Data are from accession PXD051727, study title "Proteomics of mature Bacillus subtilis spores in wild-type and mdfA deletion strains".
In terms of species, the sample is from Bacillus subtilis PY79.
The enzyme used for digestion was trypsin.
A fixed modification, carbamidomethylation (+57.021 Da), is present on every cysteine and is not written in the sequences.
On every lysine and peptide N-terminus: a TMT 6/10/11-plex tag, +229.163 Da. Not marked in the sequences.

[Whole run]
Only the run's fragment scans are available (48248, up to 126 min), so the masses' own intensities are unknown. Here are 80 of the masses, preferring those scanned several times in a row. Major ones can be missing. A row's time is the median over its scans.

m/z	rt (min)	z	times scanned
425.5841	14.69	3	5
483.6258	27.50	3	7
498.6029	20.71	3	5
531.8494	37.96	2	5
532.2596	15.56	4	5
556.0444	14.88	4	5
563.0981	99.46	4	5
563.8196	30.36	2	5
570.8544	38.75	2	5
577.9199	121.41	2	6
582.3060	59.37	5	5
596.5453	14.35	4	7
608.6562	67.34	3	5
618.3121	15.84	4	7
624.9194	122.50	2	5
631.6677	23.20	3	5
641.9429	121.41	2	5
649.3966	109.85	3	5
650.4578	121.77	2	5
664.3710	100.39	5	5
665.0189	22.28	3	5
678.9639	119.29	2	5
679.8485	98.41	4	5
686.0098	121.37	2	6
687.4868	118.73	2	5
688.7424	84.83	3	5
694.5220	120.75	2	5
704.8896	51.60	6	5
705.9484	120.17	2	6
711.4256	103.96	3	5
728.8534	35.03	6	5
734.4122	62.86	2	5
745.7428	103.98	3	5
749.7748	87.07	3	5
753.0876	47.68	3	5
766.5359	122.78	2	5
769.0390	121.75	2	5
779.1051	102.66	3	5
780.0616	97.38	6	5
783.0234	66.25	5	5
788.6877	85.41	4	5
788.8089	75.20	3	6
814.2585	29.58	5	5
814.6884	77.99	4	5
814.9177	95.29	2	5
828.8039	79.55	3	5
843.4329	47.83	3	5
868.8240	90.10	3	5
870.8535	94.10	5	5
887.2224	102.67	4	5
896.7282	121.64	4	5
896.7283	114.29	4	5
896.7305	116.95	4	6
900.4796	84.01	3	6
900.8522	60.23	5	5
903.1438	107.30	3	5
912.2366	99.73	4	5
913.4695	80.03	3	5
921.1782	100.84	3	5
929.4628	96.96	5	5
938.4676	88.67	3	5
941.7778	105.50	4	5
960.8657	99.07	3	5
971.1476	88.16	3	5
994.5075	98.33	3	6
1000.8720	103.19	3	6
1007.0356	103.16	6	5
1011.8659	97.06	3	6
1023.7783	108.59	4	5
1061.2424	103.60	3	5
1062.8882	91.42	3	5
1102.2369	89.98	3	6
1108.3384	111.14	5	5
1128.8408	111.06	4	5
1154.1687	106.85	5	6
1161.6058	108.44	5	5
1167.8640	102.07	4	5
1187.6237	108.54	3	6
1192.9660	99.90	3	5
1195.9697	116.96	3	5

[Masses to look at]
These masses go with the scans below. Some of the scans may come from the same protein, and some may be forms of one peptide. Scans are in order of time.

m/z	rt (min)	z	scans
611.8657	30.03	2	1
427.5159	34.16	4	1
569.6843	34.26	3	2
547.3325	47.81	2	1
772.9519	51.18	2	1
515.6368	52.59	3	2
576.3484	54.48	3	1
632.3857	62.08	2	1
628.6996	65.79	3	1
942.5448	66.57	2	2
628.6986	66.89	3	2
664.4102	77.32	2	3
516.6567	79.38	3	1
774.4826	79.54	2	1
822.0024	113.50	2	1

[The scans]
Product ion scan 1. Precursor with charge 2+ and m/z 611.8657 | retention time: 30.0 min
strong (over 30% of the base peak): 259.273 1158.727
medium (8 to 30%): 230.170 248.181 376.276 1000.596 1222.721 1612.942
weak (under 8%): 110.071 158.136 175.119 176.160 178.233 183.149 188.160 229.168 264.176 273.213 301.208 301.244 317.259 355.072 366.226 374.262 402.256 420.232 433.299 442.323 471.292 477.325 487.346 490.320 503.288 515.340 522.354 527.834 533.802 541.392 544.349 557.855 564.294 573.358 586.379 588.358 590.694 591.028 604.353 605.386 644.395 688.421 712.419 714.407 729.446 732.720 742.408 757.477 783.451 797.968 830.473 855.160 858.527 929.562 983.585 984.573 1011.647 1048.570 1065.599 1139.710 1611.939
First choice: ATLAM(+15.99)NK
Assignment confidence: fairly confident, 85%
Next best: something else [doubtful, 15%]
Assignments: 230.170 [intact tag], 273.213 [a1], 301.208 [b1], 374.262 [a2], 376.276 [y1], 402.256 [b2], 487.346 [a3], 490.320 [y2], 515.340 [b3], 573.358 [y3-CH4SO], 586.379 [b4], 644.395 [y4-CH4SO], 757.477 [y5-CH4SO], 858.527 [y6-CH4SO], 1222.721 [prec]

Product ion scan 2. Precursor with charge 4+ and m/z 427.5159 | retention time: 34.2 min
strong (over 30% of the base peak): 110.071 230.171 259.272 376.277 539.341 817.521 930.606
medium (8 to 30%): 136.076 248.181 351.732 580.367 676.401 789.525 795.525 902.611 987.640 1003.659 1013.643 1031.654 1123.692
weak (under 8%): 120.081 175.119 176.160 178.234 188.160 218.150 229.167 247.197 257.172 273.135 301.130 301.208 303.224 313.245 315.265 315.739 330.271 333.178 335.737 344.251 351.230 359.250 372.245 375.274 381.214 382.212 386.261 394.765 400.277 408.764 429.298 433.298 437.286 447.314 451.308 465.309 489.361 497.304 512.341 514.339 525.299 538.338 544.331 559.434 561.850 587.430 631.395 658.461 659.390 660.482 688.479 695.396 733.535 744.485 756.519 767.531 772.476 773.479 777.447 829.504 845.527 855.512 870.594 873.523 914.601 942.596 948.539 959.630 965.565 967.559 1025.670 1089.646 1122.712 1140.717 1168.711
First choice: KTELTHYK
Assignment confidence: confident, 99%
Next best: nothing close
Assignments: 110.071 [Imm-H], 136.076 [Imm-Y], 230.171 [intact tag], 273.135 [HY-CO internal], 301.130 [HY internal], 335.737 [b2-H2O++], 359.250 [y1-NH3], 376.277 [y1], 539.341 [y2], 559.434 [a1], 587.430 [b1], 660.482 [a2], 676.401 [y3], 688.479 [b2], 777.447 [y4], 789.525 [a3], 817.521 [b3], 902.611 [a4], 930.606 [b4], 1003.659 [a5], 1013.643 [b5-H2O], 1031.654 [b5], 1140.717 [a6], 1168.711 [b6]

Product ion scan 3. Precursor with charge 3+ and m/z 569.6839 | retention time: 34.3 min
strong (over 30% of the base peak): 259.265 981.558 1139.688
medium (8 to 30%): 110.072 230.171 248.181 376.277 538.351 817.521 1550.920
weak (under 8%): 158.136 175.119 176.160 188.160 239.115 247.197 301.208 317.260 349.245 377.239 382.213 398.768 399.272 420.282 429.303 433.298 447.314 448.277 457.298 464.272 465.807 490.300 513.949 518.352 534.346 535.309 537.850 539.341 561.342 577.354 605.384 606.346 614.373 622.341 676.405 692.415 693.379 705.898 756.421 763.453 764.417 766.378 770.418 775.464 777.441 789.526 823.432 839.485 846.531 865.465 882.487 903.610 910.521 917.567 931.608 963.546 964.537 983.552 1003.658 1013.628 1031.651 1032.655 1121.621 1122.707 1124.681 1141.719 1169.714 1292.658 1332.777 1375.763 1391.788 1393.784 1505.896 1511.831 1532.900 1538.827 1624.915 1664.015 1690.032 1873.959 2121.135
The same neutral mass as scan 2, in a different charge state and at about the same time. Recurring here: scan 2's b3, b5, y1, y2, y3 and y4.
First choice: KTELTHYK
Assignment confidence: fairly confident, 90%
Next best: nothing close
Assignments: 110.072 [Imm-H], 230.171 [intact tag], 376.277 [y1], 457.298 [b4-NH3++], 465.807 [b4++], 539.341 [y2], 676.405 [y3], 777.441 [y4], 789.526 [a3], 817.521 [b3], 1003.658 [a5], 1031.651 [b5], 1032.655 [b5 iso1]

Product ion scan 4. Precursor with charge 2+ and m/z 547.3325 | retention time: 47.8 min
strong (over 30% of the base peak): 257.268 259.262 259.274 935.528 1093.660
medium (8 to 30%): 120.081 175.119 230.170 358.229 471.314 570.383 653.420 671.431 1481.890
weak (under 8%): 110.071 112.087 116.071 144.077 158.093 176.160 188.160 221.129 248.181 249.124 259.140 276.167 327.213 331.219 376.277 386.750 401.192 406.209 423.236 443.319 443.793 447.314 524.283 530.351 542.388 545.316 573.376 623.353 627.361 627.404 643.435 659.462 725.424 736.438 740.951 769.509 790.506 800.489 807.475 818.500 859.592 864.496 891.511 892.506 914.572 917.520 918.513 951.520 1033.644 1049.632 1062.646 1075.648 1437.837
First choice: GAIVTFTR
Assignment confidence: confident, 99%
Next best: nothing close
Assignments: 112.087 [Imm-R-NH3], 120.081 [Imm-F], 158.093 [y1-NH3], 175.119 [y1], 230.170 [intact tag], 259.140 [y2-NH3], 276.167 [y2], 358.229 [b2], 406.209 [y3-NH3], 423.236 [y3], 443.319 [a3], 471.314 [b3], 524.283 [y4], 542.388 [a4], 570.383 [b4], 623.353 [y5], 643.435 [a5], 653.420 [b5-H2O], 671.431 [b5], 736.438 [y6], 790.506 [a6], 800.489 [b6-H2O], 807.475 [y7], 818.500 [b6], 1093.660 [prec]

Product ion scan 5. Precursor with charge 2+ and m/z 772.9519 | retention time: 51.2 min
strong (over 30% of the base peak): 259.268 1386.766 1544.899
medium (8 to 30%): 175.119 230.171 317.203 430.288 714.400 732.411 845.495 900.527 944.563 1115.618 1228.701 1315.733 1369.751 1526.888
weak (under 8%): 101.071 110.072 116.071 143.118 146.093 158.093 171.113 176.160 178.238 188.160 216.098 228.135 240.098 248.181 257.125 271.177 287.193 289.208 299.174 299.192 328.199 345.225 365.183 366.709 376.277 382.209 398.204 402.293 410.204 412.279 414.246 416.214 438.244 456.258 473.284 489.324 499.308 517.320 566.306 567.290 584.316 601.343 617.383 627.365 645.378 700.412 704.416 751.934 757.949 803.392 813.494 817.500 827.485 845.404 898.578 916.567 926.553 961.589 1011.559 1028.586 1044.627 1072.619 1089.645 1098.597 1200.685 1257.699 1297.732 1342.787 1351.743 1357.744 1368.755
First choice: SLSQSLVQQGIR
Assignment confidence: confident, 99%
Next best: nothing close
Assignments: 101.071 [Imm-Q], 158.093 [y1-NH3], 175.119 [y1], 230.171 [intact tag], 271.177 [y2-NH3], 289.208 [a1], 299.174 [QGI internal], 317.203 [b1], 328.199 [y3-NH3], 345.225 [y3], 402.293 [a2], 412.279 [b2-H2O], 416.214 [LSQS internal], 430.288 [b2], 456.258 [y4-NH3], 473.284 [y4], 489.324 [a3], 499.308 [b3-H2O], 517.320 [b3], 584.316 [y5-NH3], 601.343 [y5], 617.383 [a4], 627.365 [b4-H2O], 645.378 [b4], 700.412 [y6], 704.416 [a5], 714.400 [b5-H2O], 732.411 [b5], 813.494 [y7], 817.500 [a6], 827.485 [b6-H2O], 845.495 [b6], 900.527 [y8], 916.567 [a7], 926.553 [b7-H2O], 944.563 [b7], 1011.559 [y9-NH3], 1028.586 [y9], 1044.627 [a8], 1072.619 [b8], 1098.597 [y10-NH3], 1115.618 [y10], 1200.685 [b9], 1228.701 [y11], 1257.699 [b10], 1544.899 [prec]

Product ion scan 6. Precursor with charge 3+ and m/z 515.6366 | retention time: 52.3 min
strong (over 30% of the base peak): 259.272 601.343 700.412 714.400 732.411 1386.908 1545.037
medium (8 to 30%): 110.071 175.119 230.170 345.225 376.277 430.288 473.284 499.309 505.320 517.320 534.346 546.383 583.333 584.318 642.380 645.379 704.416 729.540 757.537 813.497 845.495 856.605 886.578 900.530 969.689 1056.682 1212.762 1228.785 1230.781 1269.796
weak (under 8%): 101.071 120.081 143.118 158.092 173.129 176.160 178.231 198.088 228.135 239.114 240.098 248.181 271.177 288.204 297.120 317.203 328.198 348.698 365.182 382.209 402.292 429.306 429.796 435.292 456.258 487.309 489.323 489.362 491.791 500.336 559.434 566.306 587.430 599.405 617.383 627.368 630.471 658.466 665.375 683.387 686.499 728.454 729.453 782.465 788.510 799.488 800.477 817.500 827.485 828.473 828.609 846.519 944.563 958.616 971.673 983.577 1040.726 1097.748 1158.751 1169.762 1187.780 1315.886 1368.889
The same neutral mass as scan 5, at another charge. Recurring here: that scan's b7, y1, y3, y4, y5, y6, y7 and y8.
First choice: SLSQSLVQQGIR
Assignment confidence: confident, 99%
Next best: nothing close
Assignments: 101.071 [Imm-Q], 158.092 [y1-NH3], 175.119 [y1], 230.170 [intact tag], 271.177 [y2-NH3], 288.204 [y2], 317.203 [b1], 328.198 [y3-NH3], 345.225 [y3], 402.292 [a2], 430.288 [b2], 456.258 [y4-NH3], 473.284 [y4], 489.323 [a3], 499.309 [b3-H2O], 517.320 [b3], 584.318 [y5-NH3], 601.343 [y5], 617.383 [a4], 627.368 [b4-H2O], 645.379 [b4], 683.387 [y6-NH3], 700.412 [y6], 704.416 [a5], 714.400 [b5-H2O], 732.411 [b5], 813.497 [y7], 817.500 [a6], 827.485 [b6-H2O], 828.473 [b6-NH3], 845.495 [b6], 900.530 [y8], 944.563 [b7]

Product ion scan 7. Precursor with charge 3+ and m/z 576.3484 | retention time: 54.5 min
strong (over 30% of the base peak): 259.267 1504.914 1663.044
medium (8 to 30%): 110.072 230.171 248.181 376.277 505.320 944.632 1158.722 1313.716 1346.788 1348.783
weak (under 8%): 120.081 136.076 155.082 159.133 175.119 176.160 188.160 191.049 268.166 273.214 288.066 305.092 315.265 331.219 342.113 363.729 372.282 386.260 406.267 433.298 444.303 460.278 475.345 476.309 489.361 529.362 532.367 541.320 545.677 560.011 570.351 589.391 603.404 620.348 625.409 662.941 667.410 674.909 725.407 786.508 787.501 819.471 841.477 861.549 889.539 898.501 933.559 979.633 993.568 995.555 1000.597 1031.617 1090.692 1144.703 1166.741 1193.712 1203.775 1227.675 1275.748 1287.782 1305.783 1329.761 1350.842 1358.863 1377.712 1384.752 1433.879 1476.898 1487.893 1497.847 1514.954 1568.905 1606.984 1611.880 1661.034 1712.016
First choice: M(+15.99)FILKDEK
Assignment confidence: leaning, 80%
Next best: something else [doubtful, 20%]
Assignments: 120.081 [Imm-F], 230.171 [intact tag], 376.277 [y1], 460.278 [b2-CH4SO], 505.320 [y2], 570.351 [prec-H2O+++], 620.348 [y3], 667.410 [y7-NH3++], 1090.692 [y5], 1203.775 [y6], 1287.782 [b7-CH4SO], 1350.842 [y7]

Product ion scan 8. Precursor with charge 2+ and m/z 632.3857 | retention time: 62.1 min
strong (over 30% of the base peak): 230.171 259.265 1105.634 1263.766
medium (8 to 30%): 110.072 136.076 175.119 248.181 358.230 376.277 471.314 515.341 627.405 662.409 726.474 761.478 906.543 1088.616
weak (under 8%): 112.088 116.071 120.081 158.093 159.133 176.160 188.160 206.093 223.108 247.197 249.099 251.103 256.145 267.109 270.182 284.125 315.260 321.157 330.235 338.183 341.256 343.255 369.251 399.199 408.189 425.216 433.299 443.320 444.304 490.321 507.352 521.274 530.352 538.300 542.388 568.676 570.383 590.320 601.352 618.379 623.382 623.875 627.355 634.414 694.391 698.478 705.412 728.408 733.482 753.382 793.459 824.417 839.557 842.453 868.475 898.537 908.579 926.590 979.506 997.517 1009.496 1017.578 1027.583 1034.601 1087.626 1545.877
First choice: QLVGVLSYR
Assignment confidence: confident, 99%
Next best: nothing close
Assignments: 112.088 [Imm-R-NH3], 136.076 [Imm-Y], 158.093 [y1-NH3], 175.119 [y1], 230.171 [intact tag], 270.182 [LVG internal], 321.157 [y2-NH3], 330.235 [a1], 338.183 [y2], 358.230 [b1], 369.251 [LVGV internal], 408.189 [y3-NH3], 425.216 [y3], 443.320 [a2], 471.314 [b2], 521.274 [y4-NH3], 538.300 [y4], 542.388 [a3], 570.383 [b3], 623.382 [prec-H2O++], 623.875 [prec-NH3++], 627.405 [b4], 694.391 [y6], 698.478 [a5], 726.474 [b5], 793.459 [y7], 839.557 [b6], 906.543 [y8], 908.579 [b7-H2O], 926.590 [b7], 1263.766 [prec]
Probably mixed in: LTAFVHEYSQNK/3 at m/z 632.35, with 376.277 [y1], 444.304 [b2], 490.321 [y2], 515.341 [b3], 618.379 [y3], 662.409 [b4], 705.412 [y4], 761.478 [b5], 868.475 [y5], 898.537 [b6], 997.517 [y6], 1027.583 [b7]

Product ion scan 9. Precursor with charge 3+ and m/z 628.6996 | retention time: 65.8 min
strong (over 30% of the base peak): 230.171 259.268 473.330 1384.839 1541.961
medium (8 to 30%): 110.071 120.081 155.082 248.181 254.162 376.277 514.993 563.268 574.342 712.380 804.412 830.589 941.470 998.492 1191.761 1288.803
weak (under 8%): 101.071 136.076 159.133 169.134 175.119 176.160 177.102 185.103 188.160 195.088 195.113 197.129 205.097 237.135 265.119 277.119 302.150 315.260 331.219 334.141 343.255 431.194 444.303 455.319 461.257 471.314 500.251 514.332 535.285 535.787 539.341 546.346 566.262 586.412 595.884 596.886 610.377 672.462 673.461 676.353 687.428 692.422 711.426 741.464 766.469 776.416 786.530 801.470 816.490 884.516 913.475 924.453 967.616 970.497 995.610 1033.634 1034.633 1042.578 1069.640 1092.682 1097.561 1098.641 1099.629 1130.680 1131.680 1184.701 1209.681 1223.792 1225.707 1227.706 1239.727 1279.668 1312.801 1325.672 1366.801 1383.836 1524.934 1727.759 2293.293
First choice: GSSIINTASITAYK
Assignment confidence: fairly confident, 90%
Next best: nothing close
Assignments: 136.076 [Imm-Y], 230.171 [intact tag], 376.277 [y1], 461.257 [b3], 539.341 [y2], 546.346 [a4], 574.342 [b4], 610.377 [y3], 687.428 [b5], 711.426 [y4], 801.470 [b6], 1042.578 [b9-H2O]

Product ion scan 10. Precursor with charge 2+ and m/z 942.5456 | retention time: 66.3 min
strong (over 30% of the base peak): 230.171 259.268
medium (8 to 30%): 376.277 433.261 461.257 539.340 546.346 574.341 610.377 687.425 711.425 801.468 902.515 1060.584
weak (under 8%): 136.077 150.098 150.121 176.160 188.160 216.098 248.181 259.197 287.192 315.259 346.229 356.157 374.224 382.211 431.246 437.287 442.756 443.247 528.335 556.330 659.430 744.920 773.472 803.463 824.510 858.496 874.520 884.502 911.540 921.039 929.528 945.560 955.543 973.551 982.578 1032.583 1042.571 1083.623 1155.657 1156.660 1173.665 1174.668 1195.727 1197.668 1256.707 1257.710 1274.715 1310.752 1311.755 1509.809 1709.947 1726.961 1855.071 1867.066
Same neutral mass as scan 9, in a different charge state. Recurring here: that scan's b3, b4, b5, b6, y1, y2, y3 and y4.
First choice: GSSIINTASITAYK
Assignment confidence: confident, 99%
Next best: nothing close
Assignments: 136.077 [Imm-Y], 216.098 [NT internal], 230.171 [intact tag], 259.197 [a1], 287.192 [b1], 346.229 [a2], 374.224 [b2], 376.277 [y1], 433.261 [a3], 443.247 [b3-H2O], 461.257 [b3], 539.340 [y2], 546.346 [a4], 556.330 [b4-H2O], 574.341 [b4], 610.377 [y3], 659.430 [a5], 687.425 [b5], 711.425 [y4], 773.472 [a6], 801.468 [b6], 824.510 [y5], 874.520 [a7], 884.502 [b7-H2O], 902.515 [b7], 911.540 [y6], 945.560 [a8], 955.543 [b8-H2O], 973.551 [b8], 982.578 [y7], 1042.571 [b9-H2O], 1060.584 [b9], 1083.623 [y8], 1155.657 [b10-H2O], 1156.660 [b10-H2O iso1], 1173.665 [b10], 1174.668 [b10 iso1], 1197.668 [y9], 1256.707 [b11-H2O], 1257.710 [b11-H2O iso1], 1274.715 [b11], 1310.752 [y10], 1311.755 [y10 iso1]

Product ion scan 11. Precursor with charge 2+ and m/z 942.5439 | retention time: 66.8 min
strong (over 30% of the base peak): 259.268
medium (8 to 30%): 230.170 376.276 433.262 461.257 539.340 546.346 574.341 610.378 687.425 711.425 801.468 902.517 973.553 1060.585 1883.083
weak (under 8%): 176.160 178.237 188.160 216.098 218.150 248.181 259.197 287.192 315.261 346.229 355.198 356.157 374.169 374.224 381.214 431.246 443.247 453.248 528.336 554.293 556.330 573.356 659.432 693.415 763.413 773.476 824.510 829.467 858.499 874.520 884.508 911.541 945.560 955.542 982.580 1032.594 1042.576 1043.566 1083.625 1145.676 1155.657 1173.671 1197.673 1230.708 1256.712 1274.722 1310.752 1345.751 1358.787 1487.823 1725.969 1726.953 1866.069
Same precursor as scan 10. Recurring here: scan 10's y3, y4, y5, y6, y7, y8, y9 and y10.
First choice: GSSIINTASITAYK
Assignment confidence: confident, 99%
Next best: nothing close
Assignments: 216.098 [NT internal], 230.170 [intact tag], 259.197 [a1], 287.192 [b1], 346.229 [a2], 374.169 [NTAS internal], 374.224 [b2], 376.276 [y1], 433.262 [a3], 443.247 [b3-H2O], 461.257 [b3], 539.340 [y2], 546.346 [a4], 556.330 [b4-H2O], 574.341 [b4], 610.378 [y3], 659.432 [a5], 687.425 [b5], 693.415 [y4-H2O], 711.425 [y4], 773.476 [a6], 801.468 [b6], 824.510 [y5], 874.520 [a7], 884.508 [b7-H2O], 902.517 [b7], 911.541 [y6], 945.560 [a8], 955.542 [b8-H2O], 973.553 [b8], 982.580 [y7], 1032.594 [a9], 1042.576 [b9-H2O], 1043.566 [b9-NH3], 1060.585 [b9], 1083.625 [y8], 1145.676 [a10], 1155.657 [b10-H2O], 1173.671 [b10], 1197.673 [y9], 1256.712 [b11-H2O], 1274.722 [b11], 1310.752 [y10], 1345.751 [b12]

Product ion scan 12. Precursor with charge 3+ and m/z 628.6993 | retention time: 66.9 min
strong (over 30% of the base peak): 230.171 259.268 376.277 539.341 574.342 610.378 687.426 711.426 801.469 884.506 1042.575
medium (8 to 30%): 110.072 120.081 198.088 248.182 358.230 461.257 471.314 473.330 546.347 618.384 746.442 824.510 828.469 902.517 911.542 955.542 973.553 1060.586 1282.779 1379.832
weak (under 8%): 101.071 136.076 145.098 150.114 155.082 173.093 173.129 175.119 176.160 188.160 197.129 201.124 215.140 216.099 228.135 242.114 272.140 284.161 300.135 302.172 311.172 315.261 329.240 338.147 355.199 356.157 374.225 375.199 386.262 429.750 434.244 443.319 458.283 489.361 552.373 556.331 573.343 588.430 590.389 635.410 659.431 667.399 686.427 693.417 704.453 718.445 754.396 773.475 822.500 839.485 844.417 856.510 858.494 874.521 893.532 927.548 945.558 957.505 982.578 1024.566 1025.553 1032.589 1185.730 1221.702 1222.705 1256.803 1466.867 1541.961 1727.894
The same neutral mass as scan 10, at another charge. Shared peaks include scan 10's b9, y1, y2, y3, y4, y5, y6 and y7.
First choice: GSSIINTASITAYK
Assignment confidence: confident, 99%
Next best: nothing close
Assignments: 136.076 [Imm-Y], 145.098 [TA-CO internal], 155.082 [TA-H2O internal], 173.093 [TA internal], 173.129 [SI-CO internal], 197.129 [IT-H2O internal], 198.088 [NT-H2O internal], 201.124 [SI internal], 215.140 [IT internal], 216.099 [NT internal], 228.135 [IN internal], 230.171 [intact tag], 284.161 [SIT-H2O internal], 302.172 [SIT internal], 374.225 [b2], 376.277 [y1], 461.257 [b3], 539.341 [y2], 546.347 [a4], 556.331 [b4-H2O], 574.342 [b4], 610.378 [y3], 659.431 [a5], 687.426 [b5], 693.417 [y4-H2O], 711.426 [y4], 773.475 [a6], 801.469 [b6], 824.510 [y5], 874.521 [a7], 884.506 [b7-H2O], 893.532 [y6-H2O], 902.517 [b7], 911.542 [y6], 945.558 [a8], 955.542 [b8-H2O], 973.553 [b8], 982.578 [y7], 1032.589 [a9], 1042.575 [b9-H2O], 1060.586 [b9]

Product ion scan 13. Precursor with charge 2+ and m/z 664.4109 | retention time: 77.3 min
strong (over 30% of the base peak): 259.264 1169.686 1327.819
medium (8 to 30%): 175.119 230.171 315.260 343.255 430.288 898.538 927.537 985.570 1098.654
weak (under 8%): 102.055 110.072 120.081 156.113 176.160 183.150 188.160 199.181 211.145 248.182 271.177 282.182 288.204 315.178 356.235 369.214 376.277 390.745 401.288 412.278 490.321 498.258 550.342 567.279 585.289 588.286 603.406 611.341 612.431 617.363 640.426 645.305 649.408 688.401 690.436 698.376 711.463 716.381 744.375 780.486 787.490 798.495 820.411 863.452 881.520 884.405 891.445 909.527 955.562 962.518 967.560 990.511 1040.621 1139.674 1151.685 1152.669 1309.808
First choice: LSPIASELLR
Assignment confidence: confident, 99%
Next best: nothing close
Assignments: 102.055 [Imm-E], 175.119 [y1], 230.171 [intact tag], 271.177 [y2-NH3], 282.182 [PIA internal], 288.204 [y2], 315.260 [a1], 343.255 [b1], 369.214 [SPIA internal], 401.288 [y3], 412.278 [b2-H2O], 430.288 [b2], 498.258 [PIASE internal], 611.341 [PIASEL internal], 612.431 [a4], 617.363 [y5], 640.426 [b4], 688.401 [y6], 711.463 [b5], 780.486 [b6-H2O], 798.495 [b6], 881.520 [y8-NH3], 898.538 [y8], 909.527 [b7-H2O], 927.537 [b7], 967.560 [y9-H2O], 985.570 [y9], 1040.621 [b8], 1327.819 [prec]

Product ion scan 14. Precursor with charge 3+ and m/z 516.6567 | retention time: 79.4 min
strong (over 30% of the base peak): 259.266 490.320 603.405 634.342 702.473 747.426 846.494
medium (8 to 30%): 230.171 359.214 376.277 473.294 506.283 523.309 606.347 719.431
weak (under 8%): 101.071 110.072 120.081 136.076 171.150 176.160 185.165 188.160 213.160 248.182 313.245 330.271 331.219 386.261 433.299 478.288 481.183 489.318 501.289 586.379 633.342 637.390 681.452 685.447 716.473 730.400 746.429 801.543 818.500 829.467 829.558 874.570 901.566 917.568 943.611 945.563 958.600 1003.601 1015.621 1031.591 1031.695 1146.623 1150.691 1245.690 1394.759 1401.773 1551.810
First choice: EFQLVVLNK
Assignment confidence: confident, 99%
Next best: nothing close
Assignments: 101.071 [Imm-Q], 120.081 [Imm-F], 185.165 [LV-CO internal], 213.160 [LV internal], 230.171 [intact tag], 331.219 [a1], 359.214 [b1], 376.277 [y1], 473.294 [y2-NH3], 478.288 [a2], 490.320 [y2], 506.283 [b2], 586.379 [y3-NH3], 603.405 [y3], 606.347 [a3], 634.342 [b3], 685.447 [y4-NH3], 702.473 [y4], 719.431 [a4], 730.400 [b4-NH3], 747.426 [b4], 801.543 [y5], 818.500 [a5], 829.467 [b5-NH3], 846.494 [b5], 917.568 [a6], 945.563 [b6]

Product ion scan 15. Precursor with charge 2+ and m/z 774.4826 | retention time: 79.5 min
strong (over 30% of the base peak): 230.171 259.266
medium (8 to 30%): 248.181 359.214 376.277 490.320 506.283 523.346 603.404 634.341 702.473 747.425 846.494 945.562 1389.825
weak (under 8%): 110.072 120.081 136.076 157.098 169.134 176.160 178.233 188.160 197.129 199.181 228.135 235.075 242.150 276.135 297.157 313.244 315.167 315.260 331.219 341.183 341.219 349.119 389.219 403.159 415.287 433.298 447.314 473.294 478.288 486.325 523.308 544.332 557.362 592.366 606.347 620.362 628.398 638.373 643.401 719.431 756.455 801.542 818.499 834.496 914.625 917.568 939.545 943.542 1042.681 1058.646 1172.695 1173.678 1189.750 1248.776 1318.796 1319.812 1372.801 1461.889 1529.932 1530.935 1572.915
Same neutral mass as scan 14, at another charge and at about the same time. Recurring here: that scan's b4, b5, b6, y1, y2, y3, y4 and y5.
First choice: EFQLVVLNK
Assignment confidence: confident, 99%
Next best: nothing close
Assignments: 120.081 [Imm-F], 228.135 [LN internal], 230.171 [intact tag], 242.150 [QL internal], 276.135 [FQ internal], 331.219 [a1], 341.219 [QLV internal], 359.214 [b1], 376.277 [y1], 389.219 [FQL internal], 473.294 [y2-NH3], 478.288 [a2], 490.320 [y2], 506.283 [b2], 603.404 [y3], 606.347 [a3], 634.341 [b3], 702.473 [y4], 719.431 [a4], 747.425 [b4], 801.542 [y5], 818.499 [a5], 846.494 [b5], 914.625 [y6], 917.568 [a6], 945.562 [b6], 1042.681 [y7], 1058.646 [b7], 1172.695 [b8], 1189.750 [y8]

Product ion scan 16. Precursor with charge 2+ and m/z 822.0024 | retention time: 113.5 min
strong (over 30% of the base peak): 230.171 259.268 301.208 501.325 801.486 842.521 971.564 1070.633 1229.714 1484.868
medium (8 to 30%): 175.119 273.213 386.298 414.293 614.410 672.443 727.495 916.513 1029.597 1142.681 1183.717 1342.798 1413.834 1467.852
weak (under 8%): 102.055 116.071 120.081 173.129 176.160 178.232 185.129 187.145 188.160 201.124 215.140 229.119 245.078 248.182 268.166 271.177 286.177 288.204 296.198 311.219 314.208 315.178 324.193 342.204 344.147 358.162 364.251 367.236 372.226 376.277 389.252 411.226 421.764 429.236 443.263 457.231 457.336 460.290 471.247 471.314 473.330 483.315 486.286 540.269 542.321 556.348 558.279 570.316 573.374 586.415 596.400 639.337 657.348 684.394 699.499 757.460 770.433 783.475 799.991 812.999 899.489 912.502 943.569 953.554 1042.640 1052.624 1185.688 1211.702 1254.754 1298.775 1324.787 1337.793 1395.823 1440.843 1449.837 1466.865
First choice: ALSILDEVIATIR
Assignment confidence: confident, 99%
Next best: nothing close
Assignments: 102.055 [Imm-E], 173.129 [LS-CO internal], 175.119 [y1], 185.129 [IA internal], 187.145 [TI-CO internal], 201.124 [LS internal], 215.140 [TI internal], 229.119 [LD internal], 230.171 [intact tag], 245.078 [DE internal], 268.166 [IAT-H2O internal], 271.177 [y2-NH3], 273.213 [a1], 286.177 [IAT internal], 288.204 [y2], 296.198 [LSI-H2O internal], 301.208 [b1], 314.208 [LSI internal], 342.204 [ILD internal], 344.147 [DEV internal], 358.162 [LDE internal], 372.226 [y3-NH3], 386.298 [a2], 389.252 [y3], 414.293 [b2], 429.236 [SILD internal], 443.263 [y4-NH3], 457.231 [LDEV internal], 460.290 [y4], 471.247 [ILDE internal], 473.330 [a3], 483.315 [b3-H2O], 501.325 [b3], 556.348 [y5-NH3], 573.374 [y5], 586.415 [a4], 596.400 [b4-H2O], 614.410 [b4], 672.443 [y6], 699.499 [a5], 727.495 [b5], 783.475 [y7-H2O], 801.486 [y7], 812.999 [prec-H2O++], 842.521 [b6], 899.489 [y8-NH3], 916.513 [y8], 943.569 [a7], 953.554 [b7-H2O], 971.564 [b7], 1029.597 [y9], 1042.640 [a8], 1052.624 [b8-H2O], 1070.633 [b8], 1142.681 [y10], 1183.717 [b9], 1211.702 [y11-H2O], 1229.714 [y11], 1254.754 [b10], 1324.787 [y12-H2O], 1337.793 [b11-H2O], 1342.798 [y12]

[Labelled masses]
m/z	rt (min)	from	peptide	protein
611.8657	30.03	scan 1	ATLAM(+15.99)NK	mgtE
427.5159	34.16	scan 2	KTELTHYK	parC
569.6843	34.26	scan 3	KTELTHYK	parC
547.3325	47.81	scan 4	GAIVTFTR	yhxC
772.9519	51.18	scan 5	SLSQSLVQQGIR	yhxC
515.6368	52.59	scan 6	SLSQSLVQQGIR	yhxC
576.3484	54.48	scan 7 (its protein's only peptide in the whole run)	M(+15.99)FILKDEK (uncertain)	glcT, if the peptide is right (rests on one peptide)
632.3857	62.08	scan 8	QLVGVLSYR	mgtE
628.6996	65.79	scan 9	GSSIINTASITAYK	yhxC
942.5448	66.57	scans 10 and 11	GSSIINTASITAYK	yhxC
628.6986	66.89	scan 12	GSSIINTASITAYK	yhxC
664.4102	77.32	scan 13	LSPIASELLR	parC
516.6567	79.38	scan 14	EFQLVVLNK	mgtE
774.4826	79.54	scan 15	EFQLVVLNK	mgtE
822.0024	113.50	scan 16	ALSILDEVIATIR	parC

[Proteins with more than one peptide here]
- Scans 1, 8, 14 and 15: 3 peptides of Magnesium transporter MgtE (mgtE, O34442). These scans cover residues 72-80, 86-92 and 181-189 of its 451 residues.
- Scans 2, 3, 13 and 16: 3 peptides of DNA topoisomerase 4 subunit A (parC, Q45066). These scans cover residues 126-135, 384-396 and 618-625 of its 806 residues.
- Scans 4, 5, 6, 9, 10, 11 and 12: 3 peptides of Uncharacterized oxidoreductase YhxC (yhxC, P40397). These scans cover residues 169-182 and 195-214 of its 285 residues.